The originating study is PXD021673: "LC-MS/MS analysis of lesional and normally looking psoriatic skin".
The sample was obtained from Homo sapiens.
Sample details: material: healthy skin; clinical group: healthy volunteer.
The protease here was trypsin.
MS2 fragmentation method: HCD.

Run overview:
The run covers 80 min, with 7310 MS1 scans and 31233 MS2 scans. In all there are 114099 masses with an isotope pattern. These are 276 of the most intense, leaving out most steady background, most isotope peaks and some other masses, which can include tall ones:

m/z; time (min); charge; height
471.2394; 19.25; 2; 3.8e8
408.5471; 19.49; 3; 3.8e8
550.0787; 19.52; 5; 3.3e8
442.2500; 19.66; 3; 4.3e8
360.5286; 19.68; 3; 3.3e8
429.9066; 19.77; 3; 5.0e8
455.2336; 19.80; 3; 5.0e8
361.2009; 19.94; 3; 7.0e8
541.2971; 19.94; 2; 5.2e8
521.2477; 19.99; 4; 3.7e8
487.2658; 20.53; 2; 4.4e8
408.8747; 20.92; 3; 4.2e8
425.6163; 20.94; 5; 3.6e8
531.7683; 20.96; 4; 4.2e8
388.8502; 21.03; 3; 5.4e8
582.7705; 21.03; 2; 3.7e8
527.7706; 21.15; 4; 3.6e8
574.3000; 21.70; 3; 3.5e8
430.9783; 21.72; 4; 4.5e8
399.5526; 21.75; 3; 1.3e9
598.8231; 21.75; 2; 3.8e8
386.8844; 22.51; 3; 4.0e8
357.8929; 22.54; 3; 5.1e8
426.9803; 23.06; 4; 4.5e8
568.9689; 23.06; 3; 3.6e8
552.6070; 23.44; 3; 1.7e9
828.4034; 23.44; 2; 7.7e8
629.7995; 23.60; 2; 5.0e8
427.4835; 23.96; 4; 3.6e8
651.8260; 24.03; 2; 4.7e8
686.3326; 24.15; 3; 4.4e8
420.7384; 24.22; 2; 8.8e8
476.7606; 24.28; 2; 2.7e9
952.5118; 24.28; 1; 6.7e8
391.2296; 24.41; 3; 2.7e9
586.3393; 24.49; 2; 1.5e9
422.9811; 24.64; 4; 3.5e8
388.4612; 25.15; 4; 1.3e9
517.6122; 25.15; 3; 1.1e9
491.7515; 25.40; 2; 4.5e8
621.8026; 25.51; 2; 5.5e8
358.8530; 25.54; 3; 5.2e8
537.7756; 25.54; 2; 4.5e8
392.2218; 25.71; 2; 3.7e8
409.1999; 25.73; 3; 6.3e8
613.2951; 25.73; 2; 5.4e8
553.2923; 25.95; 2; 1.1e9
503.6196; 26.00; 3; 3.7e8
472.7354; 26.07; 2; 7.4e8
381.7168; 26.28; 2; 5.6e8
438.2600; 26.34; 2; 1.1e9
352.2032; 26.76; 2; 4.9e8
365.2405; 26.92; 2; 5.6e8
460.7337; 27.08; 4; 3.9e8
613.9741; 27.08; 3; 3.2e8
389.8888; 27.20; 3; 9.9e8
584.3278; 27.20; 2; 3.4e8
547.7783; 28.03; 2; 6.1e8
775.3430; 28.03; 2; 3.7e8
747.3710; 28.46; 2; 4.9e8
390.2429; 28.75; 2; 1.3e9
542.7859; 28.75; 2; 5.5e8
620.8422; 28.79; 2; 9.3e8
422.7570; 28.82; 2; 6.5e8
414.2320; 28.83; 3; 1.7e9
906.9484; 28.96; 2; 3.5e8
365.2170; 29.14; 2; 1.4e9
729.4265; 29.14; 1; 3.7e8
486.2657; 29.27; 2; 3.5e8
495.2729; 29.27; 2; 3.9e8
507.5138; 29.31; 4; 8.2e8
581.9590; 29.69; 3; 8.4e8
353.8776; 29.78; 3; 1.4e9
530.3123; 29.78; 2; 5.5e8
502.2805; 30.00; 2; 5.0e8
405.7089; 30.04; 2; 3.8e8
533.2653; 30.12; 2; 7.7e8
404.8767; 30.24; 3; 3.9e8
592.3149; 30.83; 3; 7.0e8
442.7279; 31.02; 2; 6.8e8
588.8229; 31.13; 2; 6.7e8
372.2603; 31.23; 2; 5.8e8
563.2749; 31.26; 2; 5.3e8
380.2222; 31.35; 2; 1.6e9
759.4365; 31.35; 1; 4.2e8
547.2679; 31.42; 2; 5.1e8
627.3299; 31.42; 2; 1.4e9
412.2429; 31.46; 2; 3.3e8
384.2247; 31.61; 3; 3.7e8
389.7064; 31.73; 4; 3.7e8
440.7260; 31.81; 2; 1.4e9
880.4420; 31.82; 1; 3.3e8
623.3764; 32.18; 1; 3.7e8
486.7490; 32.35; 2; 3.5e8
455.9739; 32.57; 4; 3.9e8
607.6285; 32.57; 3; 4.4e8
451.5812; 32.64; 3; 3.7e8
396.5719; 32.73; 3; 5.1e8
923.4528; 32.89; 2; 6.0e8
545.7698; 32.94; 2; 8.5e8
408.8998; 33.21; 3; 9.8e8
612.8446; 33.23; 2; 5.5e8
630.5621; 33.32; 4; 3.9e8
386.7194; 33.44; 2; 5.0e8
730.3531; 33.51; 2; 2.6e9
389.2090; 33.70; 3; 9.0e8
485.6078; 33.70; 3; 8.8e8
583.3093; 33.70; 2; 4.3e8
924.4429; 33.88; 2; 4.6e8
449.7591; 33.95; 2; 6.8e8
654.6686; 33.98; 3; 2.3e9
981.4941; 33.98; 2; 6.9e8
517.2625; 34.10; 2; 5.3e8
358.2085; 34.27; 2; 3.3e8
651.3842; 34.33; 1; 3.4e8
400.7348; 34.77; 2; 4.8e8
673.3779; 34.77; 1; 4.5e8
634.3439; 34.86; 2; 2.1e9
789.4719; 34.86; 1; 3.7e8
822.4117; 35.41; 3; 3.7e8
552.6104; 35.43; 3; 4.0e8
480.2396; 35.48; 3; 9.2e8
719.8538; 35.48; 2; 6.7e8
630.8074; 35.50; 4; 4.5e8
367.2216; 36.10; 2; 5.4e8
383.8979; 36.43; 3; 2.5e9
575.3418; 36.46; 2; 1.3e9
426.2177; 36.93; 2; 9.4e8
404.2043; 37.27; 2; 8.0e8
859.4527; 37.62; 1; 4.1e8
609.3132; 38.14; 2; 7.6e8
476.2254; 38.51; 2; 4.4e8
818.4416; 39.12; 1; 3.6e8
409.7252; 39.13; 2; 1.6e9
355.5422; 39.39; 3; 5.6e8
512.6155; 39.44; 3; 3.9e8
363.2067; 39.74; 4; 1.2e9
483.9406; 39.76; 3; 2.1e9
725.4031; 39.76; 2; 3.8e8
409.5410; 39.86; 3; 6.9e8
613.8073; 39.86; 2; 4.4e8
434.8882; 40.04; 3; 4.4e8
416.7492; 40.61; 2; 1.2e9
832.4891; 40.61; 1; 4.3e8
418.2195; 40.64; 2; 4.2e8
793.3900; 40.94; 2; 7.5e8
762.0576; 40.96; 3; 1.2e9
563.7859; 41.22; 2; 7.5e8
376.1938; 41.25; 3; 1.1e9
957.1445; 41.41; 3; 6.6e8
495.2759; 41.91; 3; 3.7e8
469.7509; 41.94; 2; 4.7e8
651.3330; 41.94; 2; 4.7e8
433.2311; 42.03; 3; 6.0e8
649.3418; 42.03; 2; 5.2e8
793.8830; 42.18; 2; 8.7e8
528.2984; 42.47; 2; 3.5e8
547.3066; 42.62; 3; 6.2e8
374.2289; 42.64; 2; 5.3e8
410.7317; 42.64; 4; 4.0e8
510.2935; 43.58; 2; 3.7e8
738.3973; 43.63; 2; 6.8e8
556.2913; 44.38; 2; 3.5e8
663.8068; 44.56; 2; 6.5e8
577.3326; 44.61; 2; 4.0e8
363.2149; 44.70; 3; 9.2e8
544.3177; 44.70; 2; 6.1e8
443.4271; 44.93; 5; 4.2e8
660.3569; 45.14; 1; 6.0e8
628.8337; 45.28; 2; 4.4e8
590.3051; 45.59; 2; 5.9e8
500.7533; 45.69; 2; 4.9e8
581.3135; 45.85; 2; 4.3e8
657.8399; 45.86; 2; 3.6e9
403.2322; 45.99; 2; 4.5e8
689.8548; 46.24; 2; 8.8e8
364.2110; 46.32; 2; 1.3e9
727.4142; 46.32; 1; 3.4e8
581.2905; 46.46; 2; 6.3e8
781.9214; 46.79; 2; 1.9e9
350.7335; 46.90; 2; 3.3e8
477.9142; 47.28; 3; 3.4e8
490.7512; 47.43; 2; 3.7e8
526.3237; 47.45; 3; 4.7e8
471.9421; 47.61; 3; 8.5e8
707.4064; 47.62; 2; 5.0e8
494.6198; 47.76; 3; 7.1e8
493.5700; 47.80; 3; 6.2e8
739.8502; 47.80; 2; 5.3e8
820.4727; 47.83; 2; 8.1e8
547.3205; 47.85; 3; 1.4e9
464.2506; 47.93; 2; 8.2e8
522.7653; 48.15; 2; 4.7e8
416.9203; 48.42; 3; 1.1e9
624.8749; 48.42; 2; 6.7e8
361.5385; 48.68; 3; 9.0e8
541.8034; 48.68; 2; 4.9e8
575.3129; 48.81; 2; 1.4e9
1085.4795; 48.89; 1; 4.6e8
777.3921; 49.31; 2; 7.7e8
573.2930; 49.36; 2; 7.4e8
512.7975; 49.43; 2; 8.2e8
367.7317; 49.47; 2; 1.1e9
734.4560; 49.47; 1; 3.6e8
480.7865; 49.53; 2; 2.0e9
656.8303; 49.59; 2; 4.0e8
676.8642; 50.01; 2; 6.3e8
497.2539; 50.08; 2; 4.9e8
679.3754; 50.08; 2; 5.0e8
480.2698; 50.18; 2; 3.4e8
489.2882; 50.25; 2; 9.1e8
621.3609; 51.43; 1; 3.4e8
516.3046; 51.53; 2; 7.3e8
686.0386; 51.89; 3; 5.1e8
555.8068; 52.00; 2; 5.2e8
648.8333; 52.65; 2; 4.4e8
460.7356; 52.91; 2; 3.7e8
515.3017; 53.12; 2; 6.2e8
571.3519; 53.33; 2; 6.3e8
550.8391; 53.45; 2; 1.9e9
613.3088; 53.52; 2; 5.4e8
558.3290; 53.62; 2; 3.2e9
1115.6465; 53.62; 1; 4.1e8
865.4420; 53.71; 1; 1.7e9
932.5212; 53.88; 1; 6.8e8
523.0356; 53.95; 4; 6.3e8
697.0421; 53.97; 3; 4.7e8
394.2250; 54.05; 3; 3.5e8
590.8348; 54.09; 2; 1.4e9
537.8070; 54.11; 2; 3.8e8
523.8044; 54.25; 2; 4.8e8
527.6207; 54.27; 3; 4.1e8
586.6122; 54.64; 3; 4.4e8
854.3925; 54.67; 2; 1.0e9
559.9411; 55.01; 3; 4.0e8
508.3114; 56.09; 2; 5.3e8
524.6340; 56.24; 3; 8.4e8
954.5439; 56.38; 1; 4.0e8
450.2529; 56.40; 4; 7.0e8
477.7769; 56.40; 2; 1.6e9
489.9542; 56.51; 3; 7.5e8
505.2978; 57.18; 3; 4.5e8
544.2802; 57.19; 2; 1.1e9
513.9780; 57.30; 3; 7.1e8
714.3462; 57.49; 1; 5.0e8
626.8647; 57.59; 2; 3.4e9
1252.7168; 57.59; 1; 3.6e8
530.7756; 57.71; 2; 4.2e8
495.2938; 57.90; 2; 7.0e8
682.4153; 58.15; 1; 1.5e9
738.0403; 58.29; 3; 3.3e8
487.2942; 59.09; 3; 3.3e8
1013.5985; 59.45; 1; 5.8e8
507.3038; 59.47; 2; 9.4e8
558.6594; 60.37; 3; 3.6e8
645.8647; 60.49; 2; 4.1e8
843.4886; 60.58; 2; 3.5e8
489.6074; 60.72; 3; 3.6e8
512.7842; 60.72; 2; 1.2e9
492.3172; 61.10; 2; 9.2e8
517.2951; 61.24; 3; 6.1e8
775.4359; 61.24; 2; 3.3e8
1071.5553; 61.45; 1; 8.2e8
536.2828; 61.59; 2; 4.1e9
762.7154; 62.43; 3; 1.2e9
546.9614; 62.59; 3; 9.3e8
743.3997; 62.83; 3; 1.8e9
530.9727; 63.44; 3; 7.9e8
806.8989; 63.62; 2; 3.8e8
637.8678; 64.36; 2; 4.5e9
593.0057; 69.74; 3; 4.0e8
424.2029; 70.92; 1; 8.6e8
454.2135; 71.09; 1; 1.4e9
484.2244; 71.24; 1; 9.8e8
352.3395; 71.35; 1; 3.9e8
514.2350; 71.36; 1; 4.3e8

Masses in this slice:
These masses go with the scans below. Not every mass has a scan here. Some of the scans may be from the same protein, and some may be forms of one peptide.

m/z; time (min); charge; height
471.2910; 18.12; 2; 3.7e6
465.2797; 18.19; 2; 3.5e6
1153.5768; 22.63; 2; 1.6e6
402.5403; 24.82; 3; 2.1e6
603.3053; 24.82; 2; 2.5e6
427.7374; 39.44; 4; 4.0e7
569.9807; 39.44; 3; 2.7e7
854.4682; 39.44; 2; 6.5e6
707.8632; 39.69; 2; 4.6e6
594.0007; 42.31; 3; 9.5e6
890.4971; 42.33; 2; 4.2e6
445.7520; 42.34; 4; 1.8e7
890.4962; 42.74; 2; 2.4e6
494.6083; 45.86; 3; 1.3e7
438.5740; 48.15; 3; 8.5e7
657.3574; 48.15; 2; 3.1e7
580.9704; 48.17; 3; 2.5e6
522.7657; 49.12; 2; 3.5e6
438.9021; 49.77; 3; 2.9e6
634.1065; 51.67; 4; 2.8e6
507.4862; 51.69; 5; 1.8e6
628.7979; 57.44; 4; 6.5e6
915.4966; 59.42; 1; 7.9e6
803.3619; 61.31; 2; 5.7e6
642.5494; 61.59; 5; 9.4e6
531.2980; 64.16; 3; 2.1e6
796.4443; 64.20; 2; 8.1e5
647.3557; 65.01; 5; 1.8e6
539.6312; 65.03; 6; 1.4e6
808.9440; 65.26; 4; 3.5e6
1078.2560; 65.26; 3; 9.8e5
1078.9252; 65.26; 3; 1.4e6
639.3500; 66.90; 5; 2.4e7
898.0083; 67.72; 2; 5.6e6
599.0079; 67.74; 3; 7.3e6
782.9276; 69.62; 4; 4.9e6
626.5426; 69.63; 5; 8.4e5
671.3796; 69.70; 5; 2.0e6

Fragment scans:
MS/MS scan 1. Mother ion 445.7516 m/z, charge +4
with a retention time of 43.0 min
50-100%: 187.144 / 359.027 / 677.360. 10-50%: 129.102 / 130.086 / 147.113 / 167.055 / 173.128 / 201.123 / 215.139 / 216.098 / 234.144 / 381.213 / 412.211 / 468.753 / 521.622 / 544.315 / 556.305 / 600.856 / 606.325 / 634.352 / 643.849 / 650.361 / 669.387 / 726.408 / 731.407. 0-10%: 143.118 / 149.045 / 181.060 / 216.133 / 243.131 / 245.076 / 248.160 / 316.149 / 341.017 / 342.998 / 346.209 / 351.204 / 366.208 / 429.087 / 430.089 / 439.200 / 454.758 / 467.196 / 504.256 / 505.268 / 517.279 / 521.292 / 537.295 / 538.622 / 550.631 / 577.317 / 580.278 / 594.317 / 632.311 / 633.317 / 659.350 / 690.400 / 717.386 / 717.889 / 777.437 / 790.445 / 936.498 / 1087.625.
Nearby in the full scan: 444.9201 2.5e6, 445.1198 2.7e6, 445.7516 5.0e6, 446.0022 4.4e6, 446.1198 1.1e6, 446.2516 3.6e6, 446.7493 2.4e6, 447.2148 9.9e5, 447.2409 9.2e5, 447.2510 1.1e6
Plausible peptides:
  LSQNHISRIPPGVFSK (99%)
Assigned peaks: y15+++ at 556.305, y1-H2O+ at 129.102, a2+ at 173.128, y7+ at 731.407, y1+ at 147.113, y2+ at 234.144, y13++ at 726.408, b2+ at 201.123, y1-NH3+ at 130.086, y10++ at 544.315, y6+ at 634.352, y3+ at 381.213, y12++ at 669.387, b8++ at 468.753, y11++ at 600.856, b8+ at 936.498, y7++ at 366.208, y2-H2O+ at 216.133, y13-NH3++ at 717.889, y14++ at 790.445, internal SQNH at 467.196, internal PPGV at 351.204, b5+ at 580.278, y10+ at 1087.625

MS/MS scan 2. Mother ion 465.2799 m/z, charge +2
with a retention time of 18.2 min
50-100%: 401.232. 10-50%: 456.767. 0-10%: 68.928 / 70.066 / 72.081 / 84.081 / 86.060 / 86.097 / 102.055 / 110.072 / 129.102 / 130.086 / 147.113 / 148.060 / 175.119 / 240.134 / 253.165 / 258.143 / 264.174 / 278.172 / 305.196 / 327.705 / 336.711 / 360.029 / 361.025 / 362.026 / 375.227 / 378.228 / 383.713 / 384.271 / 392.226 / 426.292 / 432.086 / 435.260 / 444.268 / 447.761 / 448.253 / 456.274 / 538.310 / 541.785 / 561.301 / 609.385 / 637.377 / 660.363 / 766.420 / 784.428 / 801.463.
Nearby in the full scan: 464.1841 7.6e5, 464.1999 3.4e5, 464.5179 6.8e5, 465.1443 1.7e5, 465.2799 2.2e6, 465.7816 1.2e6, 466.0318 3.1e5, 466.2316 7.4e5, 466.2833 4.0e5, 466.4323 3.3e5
Plausible peptides:
  LRREVEK (98%)
Assigned peaks: p-NH3++ at 456.767, b6++ at 392.226, p-H2O++ at 456.274, y1-H2O+ at 129.102, K-NH3 immonium at 84.081, y1+ at 147.113, b4++ at 278.172, b6-NH3+ at 766.420, b5-NH3+ at 637.377, y1-NH3+ at 130.086, b5++ at 327.705, L/I immonium at 86.097, b4-NH3+ at 538.310, y3+ at 375.227, V immonium at 72.081, E immonium at 102.055, b2-NH3+ at 253.165, y2-H2O+ at 258.143, b3+ at 426.292, y5+ at 660.363, b6-NH3++ at 383.713

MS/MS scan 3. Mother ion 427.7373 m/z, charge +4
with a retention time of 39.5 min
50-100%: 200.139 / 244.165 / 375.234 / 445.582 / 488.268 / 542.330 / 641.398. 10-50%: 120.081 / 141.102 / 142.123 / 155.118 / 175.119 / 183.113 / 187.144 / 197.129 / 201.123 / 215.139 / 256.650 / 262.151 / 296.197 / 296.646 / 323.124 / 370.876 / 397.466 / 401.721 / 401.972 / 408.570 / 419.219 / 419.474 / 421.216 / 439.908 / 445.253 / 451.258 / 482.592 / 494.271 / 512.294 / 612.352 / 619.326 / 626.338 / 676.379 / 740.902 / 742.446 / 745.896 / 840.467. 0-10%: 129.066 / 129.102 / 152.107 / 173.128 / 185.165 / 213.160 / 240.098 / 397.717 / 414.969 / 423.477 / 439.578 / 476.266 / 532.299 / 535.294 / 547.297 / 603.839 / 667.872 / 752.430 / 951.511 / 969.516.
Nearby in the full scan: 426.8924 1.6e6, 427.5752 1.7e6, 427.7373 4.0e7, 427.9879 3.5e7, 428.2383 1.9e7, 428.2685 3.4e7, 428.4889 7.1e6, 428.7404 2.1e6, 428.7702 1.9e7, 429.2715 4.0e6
Plausible peptides:
  NLEQLRLSQNHISR (99%)
Assigned peaks: y3+ at 375.234, a2+ at 200.139, y2+ at 262.151, y12+++ at 494.271, y11+++ at 451.258, y4++ at 256.650, y11++ at 676.379, y10++ at 612.352, y4+ at 512.294, y1+ at 175.119, y5+ at 626.338, y12++ at 740.902, y9+++ at 370.876, y10+++ at 408.570, y7++ at 421.216, y10-NH3++ at 603.839, y11-NH3++ at 667.872, y9-NH3++ at 547.297, p-NH3++++ at 423.477

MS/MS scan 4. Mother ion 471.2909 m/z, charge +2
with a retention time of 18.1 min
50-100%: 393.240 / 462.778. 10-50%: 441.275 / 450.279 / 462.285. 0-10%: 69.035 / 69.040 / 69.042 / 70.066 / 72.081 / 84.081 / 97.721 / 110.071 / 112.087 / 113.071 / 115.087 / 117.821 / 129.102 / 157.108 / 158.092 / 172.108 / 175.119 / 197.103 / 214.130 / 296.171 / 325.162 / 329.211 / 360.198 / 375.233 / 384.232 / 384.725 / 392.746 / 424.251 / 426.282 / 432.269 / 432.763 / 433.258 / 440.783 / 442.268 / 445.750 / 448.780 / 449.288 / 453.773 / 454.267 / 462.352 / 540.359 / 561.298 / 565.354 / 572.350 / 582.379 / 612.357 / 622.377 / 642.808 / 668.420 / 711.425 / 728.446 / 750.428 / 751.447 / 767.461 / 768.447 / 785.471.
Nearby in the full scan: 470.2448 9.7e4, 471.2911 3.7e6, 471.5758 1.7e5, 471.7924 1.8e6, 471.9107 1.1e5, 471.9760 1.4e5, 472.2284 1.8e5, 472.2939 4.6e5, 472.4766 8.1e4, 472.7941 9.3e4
Plausible peptides:
  GRVIRGQR (90%)
Assigned peaks: p-NH3++ at 462.778, p-H2O++ at 462.285, y1+ at 175.119, y1-H2O+ at 157.108, b2-NH3+ at 197.103, R-NH3 immonium at 112.087, b2+ at 214.130, y3+ at 360.198, y6+ at 728.446, b7-NH3+ at 750.428, b7+ at 767.461, y6-NH3+ at 711.425, b5+ at 582.379, y5-NH3+ at 612.357, b3-NH3+ at 296.171, b5-NH3+ at 565.354, b7-H2O++ at 375.233, b7++ at 384.232, V immonium at 72.081, y1-NH3+ at 158.092, b4+ at 426.282, b6-NH3+ at 622.377

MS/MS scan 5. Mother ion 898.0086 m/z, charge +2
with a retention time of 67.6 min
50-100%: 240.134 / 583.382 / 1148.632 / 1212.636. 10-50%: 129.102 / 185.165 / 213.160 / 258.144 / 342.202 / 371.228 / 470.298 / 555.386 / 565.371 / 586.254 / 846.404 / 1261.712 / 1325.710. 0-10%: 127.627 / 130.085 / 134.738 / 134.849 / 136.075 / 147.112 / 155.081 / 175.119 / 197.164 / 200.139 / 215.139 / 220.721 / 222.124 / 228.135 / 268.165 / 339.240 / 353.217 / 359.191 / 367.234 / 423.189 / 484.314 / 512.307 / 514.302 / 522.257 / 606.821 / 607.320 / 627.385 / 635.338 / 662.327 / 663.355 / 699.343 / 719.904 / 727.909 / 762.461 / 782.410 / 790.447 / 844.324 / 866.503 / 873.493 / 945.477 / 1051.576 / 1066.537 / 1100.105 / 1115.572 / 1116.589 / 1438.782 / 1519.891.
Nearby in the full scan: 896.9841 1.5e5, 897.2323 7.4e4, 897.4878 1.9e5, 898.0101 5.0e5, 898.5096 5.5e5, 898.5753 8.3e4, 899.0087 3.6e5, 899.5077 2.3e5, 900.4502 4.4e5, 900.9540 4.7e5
Plausible peptides:
  VLEKLPGLVFLYM[Oxidation]EK (99%)
Assigned peaks: y10+ at 1212.636, b5+ at 583.382, y10-CH4SO+ at 1148.632, y1-H2O+ at 129.102, b2+ at 213.160, b5-H2O+ at 565.371, y2-H2O+ at 258.144, a2+ at 185.165, internal LEK at 371.228, b3+ at 342.202, b4+ at 470.298, y6+ at 846.404, y4+ at 586.254, y11+ at 1325.710, a5+ at 555.386, y11-CH4SO+ at 1261.712, Y immonium at 136.075, internal PGLVFL at 627.385, y5+ at 699.343, y6-CH4SO+ at 782.410, internal PGLVF at 514.302, internal LEKL at 484.314, y4-CH4SO+ at 522.257, y9+ at 1115.572, internal LEK-H2O at 353.217, y3+ at 423.189, y7+ at 945.477, internal PGLV at 367.234, y5-CH4SO+ at 635.338, internal PG at 155.081, y3-CH4SO+ at 359.191, y1-NH3+ at 130.085, y1+ at 147.112, y10++ isotope at 607.320, y10++ at 606.821, y9-CH4SO+ at 1051.576, y11++ at 663.355, internal LPG at 268.165, internal KLP at 339.240

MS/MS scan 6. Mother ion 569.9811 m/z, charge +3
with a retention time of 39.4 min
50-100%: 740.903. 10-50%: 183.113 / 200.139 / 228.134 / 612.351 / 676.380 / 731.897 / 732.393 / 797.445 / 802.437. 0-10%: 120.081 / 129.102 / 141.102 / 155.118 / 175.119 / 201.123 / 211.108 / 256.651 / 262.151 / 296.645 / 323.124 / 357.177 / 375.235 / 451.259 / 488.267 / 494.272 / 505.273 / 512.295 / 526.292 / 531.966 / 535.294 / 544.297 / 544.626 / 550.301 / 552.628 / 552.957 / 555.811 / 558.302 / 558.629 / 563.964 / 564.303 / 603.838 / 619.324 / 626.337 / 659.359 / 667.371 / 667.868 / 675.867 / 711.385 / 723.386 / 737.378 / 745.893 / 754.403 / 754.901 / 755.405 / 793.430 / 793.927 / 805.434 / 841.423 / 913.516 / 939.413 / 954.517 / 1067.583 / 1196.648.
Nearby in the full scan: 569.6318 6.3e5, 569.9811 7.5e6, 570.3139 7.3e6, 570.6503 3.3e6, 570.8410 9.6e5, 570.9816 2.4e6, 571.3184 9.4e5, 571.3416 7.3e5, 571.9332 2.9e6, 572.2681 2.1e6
Same neutral mass as scan 3, at another charge and at about the same time. The peaks in common include that scan's y4+, y4++, y5+, y10++, y11++, y11+++, y12++ and y12+++.
Plausible peptides:
  NLEQLRLSQNHISR (99%)
Assigned peaks: y12++ at 740.903, a2+ at 200.139, y11++ at 676.380, y12-NH3++ at 732.393, y13++ at 797.445, internal LS-H2O at 183.113, b2+ at 228.134, y12-H2O++ at 731.897, y10++ at 612.351, y11-NH3++ at 667.868, p-NH3+++ at 564.303, y3+ at 375.235, y13+++ at 531.966, y1+ at 175.119, y9++ at 555.811, y2+ at 262.151, y4+ at 512.295, y5+ at 626.337, b3+ at 357.177, internal LS at 201.123, y8+ at 954.517, y7+ at 841.423, y11-H2O++ at 667.371, y4++ at 256.651, y6+ at 754.403, b2-NH3+ at 211.108, y12+++ at 494.272, b10+ at 1196.648, y10-NH3++ at 603.838, y11+++ at 451.259

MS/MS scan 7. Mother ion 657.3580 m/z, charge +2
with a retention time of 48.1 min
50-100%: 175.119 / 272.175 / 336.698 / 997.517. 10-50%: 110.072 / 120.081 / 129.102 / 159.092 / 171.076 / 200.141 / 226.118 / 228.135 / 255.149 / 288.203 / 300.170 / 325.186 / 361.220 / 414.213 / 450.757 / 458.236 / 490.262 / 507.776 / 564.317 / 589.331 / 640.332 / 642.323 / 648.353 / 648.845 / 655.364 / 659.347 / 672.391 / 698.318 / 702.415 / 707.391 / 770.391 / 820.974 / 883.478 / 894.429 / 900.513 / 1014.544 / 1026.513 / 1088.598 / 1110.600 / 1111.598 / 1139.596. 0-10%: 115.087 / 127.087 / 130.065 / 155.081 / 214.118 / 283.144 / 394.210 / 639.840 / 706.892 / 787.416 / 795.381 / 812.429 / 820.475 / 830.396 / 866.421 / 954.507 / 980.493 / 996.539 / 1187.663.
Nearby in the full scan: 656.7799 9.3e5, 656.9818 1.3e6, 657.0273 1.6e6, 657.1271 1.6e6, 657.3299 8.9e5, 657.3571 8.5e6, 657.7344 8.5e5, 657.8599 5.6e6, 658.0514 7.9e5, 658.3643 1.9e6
Plausible peptides:
  WINLDNNRIR (99%)
Assigned peaks: a2+ at 272.175, y5++ at 336.698, y8-NH3+ at 997.517, y1+ at 175.119, p-NH3++ at 648.845, W immonium at 159.092, y5+ at 672.391, b2+ at 300.170, y8++ at 507.776, b3+ at 414.213, y8+ at 1014.544, y9++ at 564.317, y6-NH3+ at 770.391, a9+ at 1111.598, y5-NH3+ at 655.364, y7-NH3+ at 883.478, b8+ at 1026.513, p-H2O++ at 648.353, y9-NH3+ at 1110.600, internal IN-CO at 200.141, internal IN at 228.135, b9+ at 1139.596, b5+ at 642.323, y7++ at 450.757, y2+ at 288.203, y6+ at 787.416, y6++ at 394.210, y8-H2O+ at 996.539

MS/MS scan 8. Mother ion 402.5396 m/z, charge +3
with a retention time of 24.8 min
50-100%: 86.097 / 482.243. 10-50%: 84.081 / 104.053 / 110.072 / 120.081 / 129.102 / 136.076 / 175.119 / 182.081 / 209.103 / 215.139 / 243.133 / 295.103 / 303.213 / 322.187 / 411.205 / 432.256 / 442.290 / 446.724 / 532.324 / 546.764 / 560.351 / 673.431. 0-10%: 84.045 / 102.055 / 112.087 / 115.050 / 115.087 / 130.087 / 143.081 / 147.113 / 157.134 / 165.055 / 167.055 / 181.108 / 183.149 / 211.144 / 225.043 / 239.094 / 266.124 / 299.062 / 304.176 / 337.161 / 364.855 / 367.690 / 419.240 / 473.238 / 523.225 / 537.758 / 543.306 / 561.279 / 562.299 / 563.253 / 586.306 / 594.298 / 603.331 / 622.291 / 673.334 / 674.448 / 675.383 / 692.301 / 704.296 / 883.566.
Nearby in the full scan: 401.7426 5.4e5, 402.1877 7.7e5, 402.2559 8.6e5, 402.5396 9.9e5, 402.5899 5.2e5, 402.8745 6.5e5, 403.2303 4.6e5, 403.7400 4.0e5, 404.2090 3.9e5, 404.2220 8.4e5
Plausible peptides:
  IEAASMSGAGRR (99%)
Assigned peaks: L/I immonium at 86.097, y10++ at 482.243, y1+ at 175.119, y11++ at 546.764, a2+ at 215.139, y9++ at 446.724, b2+ at 243.133, y8++ at 411.205, M immonium at 104.053, y6-NH3+ at 586.306, E immonium at 102.055, y11-H2O++ at 537.758, E-H2O immonium at 84.045, R-NH3 immonium at 112.087, y6+ at 603.331, y7++ at 367.690, y10-H2O++ at 473.238

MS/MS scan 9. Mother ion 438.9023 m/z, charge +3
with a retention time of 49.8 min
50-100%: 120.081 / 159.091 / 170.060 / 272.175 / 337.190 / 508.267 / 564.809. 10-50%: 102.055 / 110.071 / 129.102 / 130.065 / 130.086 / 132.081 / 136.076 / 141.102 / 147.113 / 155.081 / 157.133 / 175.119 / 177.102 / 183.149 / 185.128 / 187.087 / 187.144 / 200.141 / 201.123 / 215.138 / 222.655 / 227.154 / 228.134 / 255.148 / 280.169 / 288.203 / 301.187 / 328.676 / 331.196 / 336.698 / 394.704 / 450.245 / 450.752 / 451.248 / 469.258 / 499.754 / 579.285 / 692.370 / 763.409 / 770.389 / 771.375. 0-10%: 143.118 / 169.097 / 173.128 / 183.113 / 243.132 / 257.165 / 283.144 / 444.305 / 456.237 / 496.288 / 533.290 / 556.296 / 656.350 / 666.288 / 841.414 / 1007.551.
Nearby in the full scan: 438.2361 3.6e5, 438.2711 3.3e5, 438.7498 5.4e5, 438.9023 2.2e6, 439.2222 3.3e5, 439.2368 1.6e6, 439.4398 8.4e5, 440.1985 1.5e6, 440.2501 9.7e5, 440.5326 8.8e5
Relative to scan 7, this peptide measures about 0.98 Da heavier. Shared peaks include that scan's y1+ and y2+. Moved by the same mass, divided by the ion's charge: that scan's y5++ to 337.190, y6++ to 394.704, y7++ to 451.248, y8++ to 508.267, y9++ to 564.809.
Plausible peptides:
  WINLDNN[Deamidated]RIR (95%)
Assigned peaks: y8++ at 508.267, W immonium at 159.091, y9++ at 564.809, y5++ at 337.190, a2+ at 272.175, y1+ at 175.119, y7++ at 451.248, y8-NH3++ at 499.754, y4++ at 280.169, y5-NH3++ at 328.676, y3++ at 222.655, y6-H2O+ at 770.389, y6++ at 394.704, y6-NH3+ at 771.375, y2+ at 288.203, y9-NH3++ at 556.296, y5-NH3+ at 656.350, y3+ at 444.305

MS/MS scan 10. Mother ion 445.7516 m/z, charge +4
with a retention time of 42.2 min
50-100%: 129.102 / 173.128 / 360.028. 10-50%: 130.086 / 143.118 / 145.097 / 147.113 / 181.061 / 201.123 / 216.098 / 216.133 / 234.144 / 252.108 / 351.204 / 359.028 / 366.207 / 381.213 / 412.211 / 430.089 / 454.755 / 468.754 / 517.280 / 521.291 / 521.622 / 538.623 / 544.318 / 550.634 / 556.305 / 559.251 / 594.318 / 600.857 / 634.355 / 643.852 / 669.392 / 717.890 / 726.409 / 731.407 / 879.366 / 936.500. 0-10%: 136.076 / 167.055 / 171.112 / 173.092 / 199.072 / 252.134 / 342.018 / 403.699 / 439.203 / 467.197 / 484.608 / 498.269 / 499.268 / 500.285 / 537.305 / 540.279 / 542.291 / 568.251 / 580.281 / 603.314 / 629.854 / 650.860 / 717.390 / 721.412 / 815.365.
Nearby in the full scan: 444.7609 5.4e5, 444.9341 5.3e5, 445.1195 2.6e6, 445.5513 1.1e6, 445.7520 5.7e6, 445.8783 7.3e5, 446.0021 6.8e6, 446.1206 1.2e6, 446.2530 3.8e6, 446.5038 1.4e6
Same precursor as scan 1. Shared peaks include scan 1's y6+, y7+, y7++, y10++, y11++, y12++, y13++ and y15+++.
Plausible peptides:
  LSQNHISRIPPGVFSK (99%)
Assigned peaks: a2+ at 173.128, y1-H2O+ at 129.102, y15+++ at 556.305, y7+ at 731.407, y2+ at 234.144, y1+ at 147.113, y1-NH3+ at 130.086, y6+ at 634.355, y13++ at 726.409, internal SQ at 216.098, y10++ at 544.318, b8+ at 936.500, y3+ at 381.213, y11++ at 600.857, b8++ at 468.754, y12++ at 669.392, b2+ at 201.123, y2-H2O+ at 216.133, y7++ at 366.207, internal PPGV at 351.204, y13-NH3++ at 717.890, internal NH at 252.108, internal PPG at 252.134, internal SQNH at 467.197, y13+++ at 484.608, b5+ at 580.281, y5+ at 537.305, b12++ at 650.860, internal PPGVF at 498.269

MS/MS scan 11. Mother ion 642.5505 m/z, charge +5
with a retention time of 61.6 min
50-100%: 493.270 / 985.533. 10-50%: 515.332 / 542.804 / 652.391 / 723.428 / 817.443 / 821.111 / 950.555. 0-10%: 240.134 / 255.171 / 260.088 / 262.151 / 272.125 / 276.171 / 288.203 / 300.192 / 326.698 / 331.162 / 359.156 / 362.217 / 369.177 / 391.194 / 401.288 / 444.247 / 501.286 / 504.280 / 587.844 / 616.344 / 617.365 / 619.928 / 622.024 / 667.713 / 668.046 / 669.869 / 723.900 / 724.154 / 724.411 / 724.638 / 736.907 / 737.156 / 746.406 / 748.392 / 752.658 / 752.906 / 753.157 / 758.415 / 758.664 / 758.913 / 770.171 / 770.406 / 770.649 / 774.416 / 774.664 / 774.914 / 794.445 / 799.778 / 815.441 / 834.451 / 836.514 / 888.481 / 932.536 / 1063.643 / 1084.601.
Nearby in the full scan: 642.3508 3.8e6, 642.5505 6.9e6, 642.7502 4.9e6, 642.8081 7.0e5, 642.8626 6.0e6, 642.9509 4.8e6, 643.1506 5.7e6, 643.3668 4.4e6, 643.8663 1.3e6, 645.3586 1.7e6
Plausible peptides:
  LSDGVFKPDTFHGLKNLM[Oxidation]QLNLAHNILR as its M+1 isotope (90%)
Assigned peaks: y5+ at 652.391, y21+++ at 821.111, y6+ at 723.428, y8+ at 950.555, y4+ at 515.332, y13-NH3++ at 774.914, y5++ at 326.698, y7+ at 836.514, internal SDG at 260.088, y17+++ isotope at 668.046, internal DGV at 272.125, y16++ at 932.536, y16+++ at 622.024, internal SDGV at 359.156, y9+ at 1063.643, y3+ at 401.288, y17+++ at 667.713, y6++ at 362.217, y2+ at 288.203, y11++ at 669.869, y10-NH3++ at 587.844

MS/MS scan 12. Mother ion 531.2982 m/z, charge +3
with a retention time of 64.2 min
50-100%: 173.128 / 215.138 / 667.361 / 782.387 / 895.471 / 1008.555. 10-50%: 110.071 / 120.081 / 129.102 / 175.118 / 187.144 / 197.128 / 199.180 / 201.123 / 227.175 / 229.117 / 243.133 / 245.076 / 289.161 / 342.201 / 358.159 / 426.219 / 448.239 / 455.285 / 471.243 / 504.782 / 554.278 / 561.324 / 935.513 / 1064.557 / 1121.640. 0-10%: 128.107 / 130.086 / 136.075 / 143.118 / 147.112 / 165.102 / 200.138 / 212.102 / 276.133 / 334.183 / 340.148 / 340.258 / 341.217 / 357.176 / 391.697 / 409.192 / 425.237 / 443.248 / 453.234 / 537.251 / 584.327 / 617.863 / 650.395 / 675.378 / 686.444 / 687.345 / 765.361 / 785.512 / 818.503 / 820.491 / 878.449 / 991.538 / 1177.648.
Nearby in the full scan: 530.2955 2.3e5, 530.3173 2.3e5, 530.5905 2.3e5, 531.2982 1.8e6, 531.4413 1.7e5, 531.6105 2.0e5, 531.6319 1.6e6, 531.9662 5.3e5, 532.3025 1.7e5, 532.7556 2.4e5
Plausible peptides:
  LEN[Deamidated]LLLLDLQHNR (99%)
Assigned peaks: a2+ at 215.138, y7+ at 895.471, y6+ at 782.387, y8+ at 1008.555, y5+ at 667.361, internal N[Deamidated]LL at 342.201, internal N[Deamidated]L at 229.117, internal N[Deamidated]L-CO at 201.123, b3+ at 358.159, b2+ at 243.133, internal LL-CO at 199.180, internal LL at 227.175, y3+ at 426.219, y4+ at 554.278, y8++ at 504.782, y7++ at 448.239, y9++ at 561.324, y9+ at 1121.640, internal N[Deamidated]LLL at 455.285, y2+ at 289.161, internal EN[Deamidated] at 245.076, y1+ at 175.118, H immonium at 110.071, b4+ at 471.243, y6++ at 391.697, y7-NH3+ at 878.449, a4+ at 443.248, y6-NH3+ at 765.361, internal DLQ at 357.176, b4-H2O+ at 453.234, y5++ at 334.183, y11++ at 675.378, b3-H2O+ at 340.148, b5+ at 584.327, internal LLL at 340.258, y4-NH3+ at 537.251, y10++ at 617.863, y3-NH3+ at 409.192

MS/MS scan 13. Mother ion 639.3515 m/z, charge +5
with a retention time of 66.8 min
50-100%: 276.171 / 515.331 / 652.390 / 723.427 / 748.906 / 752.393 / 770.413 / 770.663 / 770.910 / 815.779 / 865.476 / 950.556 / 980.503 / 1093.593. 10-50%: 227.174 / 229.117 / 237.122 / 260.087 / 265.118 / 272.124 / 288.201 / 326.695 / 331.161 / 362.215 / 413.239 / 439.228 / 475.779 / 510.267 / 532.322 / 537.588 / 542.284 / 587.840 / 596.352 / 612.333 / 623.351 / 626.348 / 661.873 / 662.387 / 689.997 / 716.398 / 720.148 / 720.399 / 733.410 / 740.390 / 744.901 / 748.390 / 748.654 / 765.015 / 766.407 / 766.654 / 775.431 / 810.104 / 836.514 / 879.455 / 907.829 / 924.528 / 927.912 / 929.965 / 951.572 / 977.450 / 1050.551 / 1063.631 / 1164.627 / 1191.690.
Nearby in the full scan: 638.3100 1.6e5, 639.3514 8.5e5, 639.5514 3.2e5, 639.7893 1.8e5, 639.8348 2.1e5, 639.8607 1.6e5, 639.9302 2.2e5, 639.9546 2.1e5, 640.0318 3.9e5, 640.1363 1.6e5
Plausible peptides:
  LSDGVFKPDTFHGLKNLMQLNLAHNILR as its M+1 isotope (90%)
Assigned peaks: y6+ at 723.427, y5+ at 652.390, y21+++ at 815.779, y4+ at 515.331, y8+ at 950.556, y7+ at 836.514, y5++ at 326.695, y9+ at 1063.631, y9++ at 532.322, y10-NH3++ at 587.840, y17+++ at 662.387, internal SDG at 260.087, internal DGV at 272.124, y10++ at 596.352, y16++ at 924.528, y11++ at 661.873, y6++ at 362.215, y8++ at 475.779, y13++ at 775.431, y10+ at 1191.690, y2+ at 288.201

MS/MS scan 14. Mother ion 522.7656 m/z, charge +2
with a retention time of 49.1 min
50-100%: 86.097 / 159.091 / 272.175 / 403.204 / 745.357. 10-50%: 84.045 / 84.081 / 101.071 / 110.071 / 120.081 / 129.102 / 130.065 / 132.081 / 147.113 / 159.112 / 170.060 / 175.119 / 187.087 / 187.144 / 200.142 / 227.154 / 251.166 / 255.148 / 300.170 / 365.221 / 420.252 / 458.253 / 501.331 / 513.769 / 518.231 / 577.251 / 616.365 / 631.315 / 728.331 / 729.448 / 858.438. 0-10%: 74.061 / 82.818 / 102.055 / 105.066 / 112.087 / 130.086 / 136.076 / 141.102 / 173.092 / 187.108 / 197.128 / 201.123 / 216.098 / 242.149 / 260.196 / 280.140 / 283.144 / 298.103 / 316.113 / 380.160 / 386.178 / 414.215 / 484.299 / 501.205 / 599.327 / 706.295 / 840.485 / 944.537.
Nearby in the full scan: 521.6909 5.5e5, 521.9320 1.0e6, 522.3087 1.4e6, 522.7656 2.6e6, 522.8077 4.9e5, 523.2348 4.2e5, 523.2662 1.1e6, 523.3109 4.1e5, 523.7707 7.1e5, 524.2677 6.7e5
Against scan 7, the neutral mass is about 269.18 Da lighter. Shared peaks include scan 7's b2+, b3+ and y1+. Moved by the same mass: scan 7's y5+ to 403.204 (y3+ here), y6+ to 518.231 (y4+ here), y8+ to 745.357 (y6+ here).
Plausible peptides:
  WINLDNNR (99%)
Assigned peaks: a2+ at 272.175, y6+ at 745.357, L/I immonium at 86.097, y3+ at 403.204, W immonium at 159.091, y4+ at 518.231, y1+ at 175.119, y5+ at 631.315, y7+ at 858.438, b2+ at 300.170, y6-NH3+ at 728.331, b3+ at 414.215, y4-NH3+ at 501.205, R-NH3 immonium at 112.087, y3-NH3+ at 386.178

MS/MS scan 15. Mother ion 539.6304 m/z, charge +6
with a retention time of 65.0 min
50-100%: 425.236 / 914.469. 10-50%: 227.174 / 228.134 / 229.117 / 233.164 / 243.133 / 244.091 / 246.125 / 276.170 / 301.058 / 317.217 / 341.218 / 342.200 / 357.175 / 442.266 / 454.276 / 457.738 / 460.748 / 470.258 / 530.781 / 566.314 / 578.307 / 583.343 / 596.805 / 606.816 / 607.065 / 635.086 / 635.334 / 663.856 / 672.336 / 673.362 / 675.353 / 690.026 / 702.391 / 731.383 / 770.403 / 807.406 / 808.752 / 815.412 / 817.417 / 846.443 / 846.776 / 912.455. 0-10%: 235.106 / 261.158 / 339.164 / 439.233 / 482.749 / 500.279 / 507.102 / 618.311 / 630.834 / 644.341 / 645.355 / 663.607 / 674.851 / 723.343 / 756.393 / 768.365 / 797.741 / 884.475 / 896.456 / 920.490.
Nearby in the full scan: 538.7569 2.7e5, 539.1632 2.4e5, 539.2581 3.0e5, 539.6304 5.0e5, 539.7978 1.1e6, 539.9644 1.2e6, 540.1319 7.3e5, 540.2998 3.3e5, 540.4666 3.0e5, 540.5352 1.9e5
Plausible peptides:
  LENLLLLDLQHNRLSDGVFKPDTFHGLK (99%)
Assigned peaks: y8+ at 914.469, b3+ at 357.175, y8++ at 457.738, b2+ at 243.133, y22+++ isotope at 846.776, b4+ at 470.258, y12++ at 673.362, y21+++ at 808.752, y18+++ at 690.026, y7+ at 817.417, internal LL at 227.174, y6+ at 702.391, internal LD at 229.117, internal FK at 276.170, y3+ at 317.217, a4+ at 442.266, internal NLL at 341.218, y22+++ at 846.443, internal NL at 228.134, internal LLD at 342.200, y20+++ at 770.403, y4+ at 454.276, b5+ at 583.343, b5-NH3+ at 566.314, internal EN at 244.091, y17+++ at 644.341, b3-H2O+ at 339.164, y8-H2O+ at 896.456

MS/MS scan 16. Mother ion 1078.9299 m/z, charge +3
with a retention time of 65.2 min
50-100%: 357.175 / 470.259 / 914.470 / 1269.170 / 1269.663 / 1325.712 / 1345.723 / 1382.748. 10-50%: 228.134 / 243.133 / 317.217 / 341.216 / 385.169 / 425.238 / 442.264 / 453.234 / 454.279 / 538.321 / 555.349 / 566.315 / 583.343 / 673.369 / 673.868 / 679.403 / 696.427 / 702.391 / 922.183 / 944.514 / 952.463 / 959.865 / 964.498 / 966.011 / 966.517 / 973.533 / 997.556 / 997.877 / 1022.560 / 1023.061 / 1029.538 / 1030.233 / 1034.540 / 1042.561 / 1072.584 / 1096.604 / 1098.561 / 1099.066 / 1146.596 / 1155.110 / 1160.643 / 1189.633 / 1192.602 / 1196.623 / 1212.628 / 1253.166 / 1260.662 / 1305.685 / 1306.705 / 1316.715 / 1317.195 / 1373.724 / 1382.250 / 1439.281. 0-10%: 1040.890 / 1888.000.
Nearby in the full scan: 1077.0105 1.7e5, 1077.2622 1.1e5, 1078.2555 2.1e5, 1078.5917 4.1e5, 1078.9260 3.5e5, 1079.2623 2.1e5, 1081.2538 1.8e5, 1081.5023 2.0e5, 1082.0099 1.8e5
Plausible peptides:
  LENLLLLDLQHNRLSDGVFKPDTFHGLK as its M+2 isotope (90%)
Assigned peaks: y22++ isotope at 1269.663, b3+ at 357.175, y24++ isotope at 1382.748, y8+ at 914.470, y23++ at 1325.712, b4+ at 470.259, y22++ at 1269.170, y12+ at 1345.723, b5+ at 583.343, y6+ at 702.391, y21++ at 1212.628, y24++ at 1382.250, y20++ at 1155.110, a4+ at 442.264, b2+ at 243.133, p-NH3+++ at 1072.584, b5-NH3+ at 566.315, y10+ at 1189.633, internal NLL at 341.216, y23-NH3++ at 1317.195, y18++ at 1034.540, b16++ at 944.514, y3+ at 317.217, a5+ at 555.349, b6+ at 696.427, y19++ isotope at 1099.066, y4+ at 454.279, y17++ isotope at 966.517, b18++ isotope at 1023.061, b6-NH3+ at 679.403, y12++ isotope at 673.868, y22-NH3++ at 1260.662, b4-NH3+ at 453.234, y9+ at 1042.561, y12++ at 673.369, y17++ at 966.011, internal NL at 228.134, y19++ at 1098.561, b23++ at 1316.715, b18++ at 1022.560, y24-NH3++ at 1373.724, y20-NH3++ at 1146.596, b16+ at 1888.000

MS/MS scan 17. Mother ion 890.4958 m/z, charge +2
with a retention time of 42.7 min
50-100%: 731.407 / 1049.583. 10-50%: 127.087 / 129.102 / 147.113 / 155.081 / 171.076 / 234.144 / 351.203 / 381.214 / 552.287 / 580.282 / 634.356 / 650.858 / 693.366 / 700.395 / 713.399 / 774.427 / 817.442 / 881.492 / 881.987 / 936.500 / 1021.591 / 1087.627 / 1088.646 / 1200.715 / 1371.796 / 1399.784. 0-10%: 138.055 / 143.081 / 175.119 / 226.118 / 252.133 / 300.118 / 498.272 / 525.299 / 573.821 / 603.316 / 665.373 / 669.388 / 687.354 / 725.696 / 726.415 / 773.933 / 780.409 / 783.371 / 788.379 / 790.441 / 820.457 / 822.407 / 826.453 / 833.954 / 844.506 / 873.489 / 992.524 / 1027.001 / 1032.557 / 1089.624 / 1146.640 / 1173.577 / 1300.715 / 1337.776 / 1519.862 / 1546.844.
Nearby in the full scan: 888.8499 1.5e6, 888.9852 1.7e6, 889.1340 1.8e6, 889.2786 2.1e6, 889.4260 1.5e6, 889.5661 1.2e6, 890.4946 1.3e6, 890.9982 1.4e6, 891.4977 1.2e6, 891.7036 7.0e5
The same neutral mass as scan 1, in a different charge state and at about the same time. The peaks in common include scan 1's y2+, y3+, y6+, y7+, y10+, y12++, y13++ and y14++.
Plausible peptides:
  LSQNHISRIPPGVFSK (99%)
Assigned peaks: y7+ at 731.407, b9+ at 1049.583, b8+ at 936.500, p-NH3++ at 881.987, a9+ at 1021.591, y10+ at 1087.627, y3+ at 381.214, y1-H2O+ at 129.102, y2+ at 234.144, b13+ at 1399.784, y6+ at 634.356, b5+ at 580.282, p-H2O++ at 881.492, y11+ at 1200.715, b6+ at 693.366, internal PG at 155.081, b13++ at 700.395, y1+ at 147.113, a5+ at 552.287, internal PG-CO at 127.087, a13+ at 1371.796, b15++ at 817.442, y7-H2O+ at 713.399, b12++ at 650.858, internal PPGV at 351.203, b14+ at 1546.844, y12+ at 1337.776, b14++ at 773.933, b10+ at 1146.640, y15++ at 833.954, b9-NH3+ at 1032.557, y12++ at 669.388, internal PPGVF at 498.272, y8+ at 844.506, internal PPG at 252.133, b10++ at 573.821, y13++ at 726.415, b12+ at 1300.715, b7+ at 780.409, a6+ at 665.373, b9++ at 525.299, y14++ at 790.441

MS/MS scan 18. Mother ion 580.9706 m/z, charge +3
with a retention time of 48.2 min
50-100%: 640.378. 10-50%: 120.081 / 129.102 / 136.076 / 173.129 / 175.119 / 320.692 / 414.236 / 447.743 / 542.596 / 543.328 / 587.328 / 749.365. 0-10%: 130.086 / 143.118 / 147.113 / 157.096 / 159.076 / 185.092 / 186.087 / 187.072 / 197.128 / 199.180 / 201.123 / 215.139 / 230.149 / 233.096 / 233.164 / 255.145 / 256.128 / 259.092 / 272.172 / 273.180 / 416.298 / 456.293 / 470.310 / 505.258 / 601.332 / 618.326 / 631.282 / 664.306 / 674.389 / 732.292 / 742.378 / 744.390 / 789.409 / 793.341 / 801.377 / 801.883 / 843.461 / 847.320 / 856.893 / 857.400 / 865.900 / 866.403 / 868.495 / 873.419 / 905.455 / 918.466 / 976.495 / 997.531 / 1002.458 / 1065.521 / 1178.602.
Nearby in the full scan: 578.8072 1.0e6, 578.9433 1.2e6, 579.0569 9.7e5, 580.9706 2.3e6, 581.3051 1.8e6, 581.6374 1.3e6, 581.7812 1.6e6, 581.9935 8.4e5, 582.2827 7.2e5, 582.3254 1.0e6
Plausible peptides:
  MEKNQLEEVPSALPR (99%)
Assigned peaks: y6+ at 640.378, y6++ at 320.692, y5+ at 543.328, y1+ at 175.119, y4+ at 456.293, b8+ at 1002.458, y2-NH3+ at 255.145, y2+ at 272.172, y8+ at 868.495, b7+ at 873.419, b5+ at 631.282, a2+ at 233.096, internal PSA at 256.128, y9+ at 997.531

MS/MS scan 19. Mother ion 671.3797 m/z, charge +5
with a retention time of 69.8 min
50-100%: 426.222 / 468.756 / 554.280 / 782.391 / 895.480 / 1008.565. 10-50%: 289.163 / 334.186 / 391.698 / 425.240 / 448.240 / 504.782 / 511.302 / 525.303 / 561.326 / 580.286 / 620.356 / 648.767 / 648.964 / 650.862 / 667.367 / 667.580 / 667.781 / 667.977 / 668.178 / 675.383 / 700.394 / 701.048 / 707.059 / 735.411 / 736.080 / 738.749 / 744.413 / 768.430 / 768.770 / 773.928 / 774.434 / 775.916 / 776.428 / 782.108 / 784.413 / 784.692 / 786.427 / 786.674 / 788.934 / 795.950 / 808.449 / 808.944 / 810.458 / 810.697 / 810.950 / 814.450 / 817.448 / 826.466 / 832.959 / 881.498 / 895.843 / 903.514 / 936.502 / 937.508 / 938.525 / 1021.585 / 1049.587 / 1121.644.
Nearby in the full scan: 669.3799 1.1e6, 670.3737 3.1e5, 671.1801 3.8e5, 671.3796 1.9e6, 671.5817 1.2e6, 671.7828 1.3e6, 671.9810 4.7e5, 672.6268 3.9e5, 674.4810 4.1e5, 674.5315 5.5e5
Plausible peptides:
  LSQNHISRIPPGVFSKLENLLLLDLQHNR as its M+1 isotope (99%)
Assigned peaks: y6+ at 782.391, y3+ at 426.222, y7+ at 895.480, b8++ at 468.756, y8+ at 1008.565, y4+ at 554.280, y5+ at 667.367, b9++ at 525.303, p-NH3^5 isotope at 667.977, b9+ at 1049.587, p-NH3^5 at 667.781, y5++ at 334.186, y7++ at 448.240, y20+++ isotope at 768.770, y19+++ at 736.080, b14++ isotope at 774.434, b13++ at 700.394, y2+ at 289.163, y8++ at 504.782, b12++ at 650.862, y9+ at 1121.644, b8+ isotope at 937.508, p-NH3^5 2nd isotope at 668.178, y20+++ at 768.430, y9++ at 561.326, b15++ at 817.448, b14++ at 773.928, b20+++ at 744.413, b24+++ at 895.843, b15-NH3++ at 808.944, b16++ at 881.498, b8+ at 936.502, y13++ at 795.950, y6++ at 391.698, a9+ at 1021.585, b15-H2O++ at 808.449, b5+ at 580.286, y15++ at 903.514, b21+++ at 782.108, p-H2O^5 at 667.580

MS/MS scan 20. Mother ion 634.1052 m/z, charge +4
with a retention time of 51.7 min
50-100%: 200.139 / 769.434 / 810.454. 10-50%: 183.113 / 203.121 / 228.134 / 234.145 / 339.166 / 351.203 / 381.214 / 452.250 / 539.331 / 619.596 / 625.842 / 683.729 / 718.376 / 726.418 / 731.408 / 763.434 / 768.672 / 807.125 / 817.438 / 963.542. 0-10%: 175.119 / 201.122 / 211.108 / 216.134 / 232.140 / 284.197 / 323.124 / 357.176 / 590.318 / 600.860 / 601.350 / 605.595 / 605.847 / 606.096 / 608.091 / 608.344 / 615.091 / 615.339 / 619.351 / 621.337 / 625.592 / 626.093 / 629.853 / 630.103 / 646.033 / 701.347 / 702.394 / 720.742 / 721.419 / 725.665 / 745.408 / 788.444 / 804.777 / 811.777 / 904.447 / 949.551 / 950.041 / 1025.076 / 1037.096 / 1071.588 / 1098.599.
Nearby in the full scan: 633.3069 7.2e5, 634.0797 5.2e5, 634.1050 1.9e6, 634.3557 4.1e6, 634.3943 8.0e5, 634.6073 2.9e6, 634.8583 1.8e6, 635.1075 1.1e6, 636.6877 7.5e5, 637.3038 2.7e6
Against scan 1, this peptide measures about 753.41 Da heavier. The peaks in common include that scan's y2+, y3+, y7+, y11++ and y13++.
Plausible peptides:
  NLEQLRLSQNHISRIPPGVFSK (90%)
Assigned peaks: y20+++ at 769.434, a2+ at 200.139, y13++ at 726.418, b3-H2O+ at 339.166, y2+ at 234.145, y7+ at 731.408, b2+ at 228.134, internal LS-H2O at 183.113, y21+++ at 807.125, y18+++ at 683.729, y3+ at 381.214, internal PPGV at 351.203, y21++++ isotope at 605.847, p-NH3++++ isotope at 630.103, y11++ at 600.860, y21++++ 2nd isotope at 606.096, internal LS at 201.122, b2-NH3+ at 211.108, p-NH3++++ at 629.853, y2-H2O+ at 216.134, y21++++ at 605.595, b3+ at 357.176, y17+++ at 646.033

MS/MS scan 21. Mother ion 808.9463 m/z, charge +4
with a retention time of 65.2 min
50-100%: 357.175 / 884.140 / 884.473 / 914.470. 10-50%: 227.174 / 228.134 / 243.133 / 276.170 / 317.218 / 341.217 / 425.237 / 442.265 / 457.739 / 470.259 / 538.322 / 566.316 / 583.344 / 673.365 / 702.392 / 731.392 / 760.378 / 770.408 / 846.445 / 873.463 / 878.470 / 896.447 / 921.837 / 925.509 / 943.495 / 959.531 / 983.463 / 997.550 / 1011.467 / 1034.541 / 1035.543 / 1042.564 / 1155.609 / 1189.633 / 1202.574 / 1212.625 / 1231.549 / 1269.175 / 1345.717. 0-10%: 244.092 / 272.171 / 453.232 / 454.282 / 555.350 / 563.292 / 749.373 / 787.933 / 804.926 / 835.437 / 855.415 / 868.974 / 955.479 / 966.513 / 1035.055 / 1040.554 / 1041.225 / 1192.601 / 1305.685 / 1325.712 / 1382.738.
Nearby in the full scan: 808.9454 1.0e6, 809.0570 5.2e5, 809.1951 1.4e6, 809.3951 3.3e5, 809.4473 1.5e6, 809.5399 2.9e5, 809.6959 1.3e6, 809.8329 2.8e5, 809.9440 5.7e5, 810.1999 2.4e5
Same neutral mass as scan 15, at another charge and at about the same time. Recurring here: scan 15's b5+, y3+, y6+, y8+, y8++, y12++, y20+++ and y22+++.
Plausible peptides:
  LENLLLLDLQHNRLSDGVFKPDTFHGLK (99%)
Assigned peaks: y8+ at 914.470, y23+++ isotope at 884.473, b3+ at 357.175, y23+++ at 884.140, b2+ at 243.133, y24+++ at 921.837, y22+++ at 846.445, b4+ at 470.259, internal NLL at 341.217, a4+ at 442.265, y6+ at 702.392, y26+++ at 997.550, y12++ at 673.365, y20+++ at 770.408, internal NL at 228.134, y10+ at 1189.633, y25+++ at 959.531, internal LL at 227.174, internal FK at 276.170, y3+ at 317.218, y9+ at 1042.564, b5+ at 583.344, y21++ at 1212.625, y22++ at 1269.175, y12+ at 1345.717, y18++ at 1034.541, y8++ at 457.739, b5-NH3+ at 566.316, y23++ at 1325.712, internal EN at 244.092, y27+++ at 1040.554, a5+ at 555.350, b4-NH3+ at 453.232

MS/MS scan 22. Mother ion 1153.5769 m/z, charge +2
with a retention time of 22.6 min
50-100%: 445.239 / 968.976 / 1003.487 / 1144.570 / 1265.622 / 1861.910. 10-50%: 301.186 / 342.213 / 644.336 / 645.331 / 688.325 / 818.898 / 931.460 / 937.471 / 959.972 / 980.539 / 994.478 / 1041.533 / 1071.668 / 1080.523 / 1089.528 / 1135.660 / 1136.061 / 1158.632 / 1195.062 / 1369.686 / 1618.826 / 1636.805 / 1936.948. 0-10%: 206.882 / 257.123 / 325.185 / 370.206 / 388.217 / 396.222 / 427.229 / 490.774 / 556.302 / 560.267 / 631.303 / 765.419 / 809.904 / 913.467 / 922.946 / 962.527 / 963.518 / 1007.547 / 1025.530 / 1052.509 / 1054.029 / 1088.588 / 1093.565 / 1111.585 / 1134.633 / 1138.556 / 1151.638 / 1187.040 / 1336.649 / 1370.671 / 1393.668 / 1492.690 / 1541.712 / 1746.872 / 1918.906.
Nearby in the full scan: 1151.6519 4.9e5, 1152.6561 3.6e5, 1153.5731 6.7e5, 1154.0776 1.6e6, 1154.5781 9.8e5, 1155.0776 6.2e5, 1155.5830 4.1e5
Plausible peptides: not identified

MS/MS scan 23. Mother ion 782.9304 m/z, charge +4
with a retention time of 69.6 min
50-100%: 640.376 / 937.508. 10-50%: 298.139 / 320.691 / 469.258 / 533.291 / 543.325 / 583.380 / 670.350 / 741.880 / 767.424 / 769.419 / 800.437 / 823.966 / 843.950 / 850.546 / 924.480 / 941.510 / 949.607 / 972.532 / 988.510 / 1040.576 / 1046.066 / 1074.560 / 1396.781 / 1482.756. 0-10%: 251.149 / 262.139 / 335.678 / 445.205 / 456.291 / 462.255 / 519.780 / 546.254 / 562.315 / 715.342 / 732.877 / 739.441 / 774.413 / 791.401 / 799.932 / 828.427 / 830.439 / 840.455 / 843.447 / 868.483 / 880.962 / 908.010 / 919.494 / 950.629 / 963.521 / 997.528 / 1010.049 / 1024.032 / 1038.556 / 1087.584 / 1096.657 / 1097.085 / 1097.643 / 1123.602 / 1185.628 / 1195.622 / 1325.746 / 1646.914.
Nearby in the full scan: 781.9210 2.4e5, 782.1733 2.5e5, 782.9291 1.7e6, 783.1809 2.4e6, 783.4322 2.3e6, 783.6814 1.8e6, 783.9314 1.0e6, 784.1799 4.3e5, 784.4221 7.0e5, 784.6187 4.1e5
Relative to scan 18, this peptide measures about 1387.80 Da heavier. The peaks in common include that scan's y4+, y5+, y6+, y6++, y8+ and y9+.
Plausible peptides:
  VLEKLPGLVFLYM[Oxidation]EKNQLEEVPSALPR (90%)
Assigned peaks: y6+ at 640.376, b16-NH3++ at 937.508, y6++ at 320.691, b9+ at 949.607, b5+ at 583.380, y5+ at 543.325, b8+ at 850.546, y8+ at 868.483, b17++ at 1010.049, y9+ at 997.528, b10+ at 1096.657, y7+ at 739.441, b21+++ at 830.439, y4+ at 456.291, b20++ at 1195.622

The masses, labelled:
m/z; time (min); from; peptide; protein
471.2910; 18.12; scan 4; GRVIRGQR; RPL8
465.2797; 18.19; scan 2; LRREVEK; HSPA5
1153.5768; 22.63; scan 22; unassigned; -
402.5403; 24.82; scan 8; IEAASMSGAGRR; LRP1
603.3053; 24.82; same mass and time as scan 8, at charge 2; IEAASMSGAGRR; LRP1
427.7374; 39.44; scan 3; NLEQLRLSQNHISR; PRELP
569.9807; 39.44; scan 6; NLEQLRLSQNHISR; PRELP
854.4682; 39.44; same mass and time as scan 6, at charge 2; NLEQLRLSQNHISR; PRELP
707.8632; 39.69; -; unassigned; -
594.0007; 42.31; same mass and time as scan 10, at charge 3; LSQNHISRIPPGVFSK; PRELP
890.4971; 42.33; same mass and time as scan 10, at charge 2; LSQNHISRIPPGVFSK; PRELP
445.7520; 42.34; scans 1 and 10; LSQNHISRIPPGVFSK; PRELP
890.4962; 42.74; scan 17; LSQNHISRIPPGVFSK; PRELP
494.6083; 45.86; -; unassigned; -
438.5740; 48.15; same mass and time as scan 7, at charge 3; WINLDNNRIR; PRELP
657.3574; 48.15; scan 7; WINLDNNRIR; PRELP
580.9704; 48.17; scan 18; MEKNQLEEVPSALPR; PRELP
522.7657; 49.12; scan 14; WINLDNNR; PRELP
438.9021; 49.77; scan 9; WINLDNN[Deamidated]RIR; PRELP
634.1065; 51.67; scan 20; NLEQLRLSQNHISRIPPGVFSK; PRELP
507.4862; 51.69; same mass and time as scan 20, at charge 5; NLEQLRLSQNHISRIPPGVFSK; PRELP
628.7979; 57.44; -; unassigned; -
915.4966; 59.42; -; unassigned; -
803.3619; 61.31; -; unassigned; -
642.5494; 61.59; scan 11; LSDGVFKPDTFHGLKNLM[Oxidation]QLNLAHNILR as its M+1 isotope; PRELP
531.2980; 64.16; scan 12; LEN[Deamidated]LLLLDLQHNR; PRELP
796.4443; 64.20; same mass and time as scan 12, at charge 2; LEN[Deamidated]LLLLDLQHNR; PRELP
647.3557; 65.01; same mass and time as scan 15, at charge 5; LENLLLLDLQHNRLSDGVFKPDTFHGLK; PRELP
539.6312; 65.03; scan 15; LENLLLLDLQHNRLSDGVFKPDTFHGLK; PRELP
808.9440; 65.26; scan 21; LENLLLLDLQHNRLSDGVFKPDTFHGLK; PRELP
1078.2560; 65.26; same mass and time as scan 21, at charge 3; LENLLLLDLQHNRLSDGVFKPDTFHGLK; PRELP
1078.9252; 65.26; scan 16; LENLLLLDLQHNRLSDGVFKPDTFHGLK as its M+2 isotope; PRELP
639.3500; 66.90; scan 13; LSDGVFKPDTFHGLKNLMQLNLAHNILR as its M+1 isotope; PRELP
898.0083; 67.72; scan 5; VLEKLPGLVFLYM[Oxidation]EK; PRELP
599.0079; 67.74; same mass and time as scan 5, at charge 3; VLEKLPGLVFLYM[Oxidation]EK; PRELP
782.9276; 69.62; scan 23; VLEKLPGLVFLYM[Oxidation]EKNQLEEVPSALPR; PRELP
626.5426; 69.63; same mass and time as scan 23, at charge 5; VLEKLPGLVFLYM[Oxidation]EKNQLEEVPSALPR; PRELP
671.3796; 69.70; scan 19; LSQNHISRIPPGVFSKLENLLLLDLQHNR as its M+1 isotope; PRELP

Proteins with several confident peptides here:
- Scans 1, 3, 5, 6, 7, 9, 10, 11, 12, 13, 14, 15, 16, 17, 18, 19, 20, 21 and 23: 12 peptides of Prolargin (PRELP, P51888). These scans cover residues 130-139 and 145-234 of its 382 residues.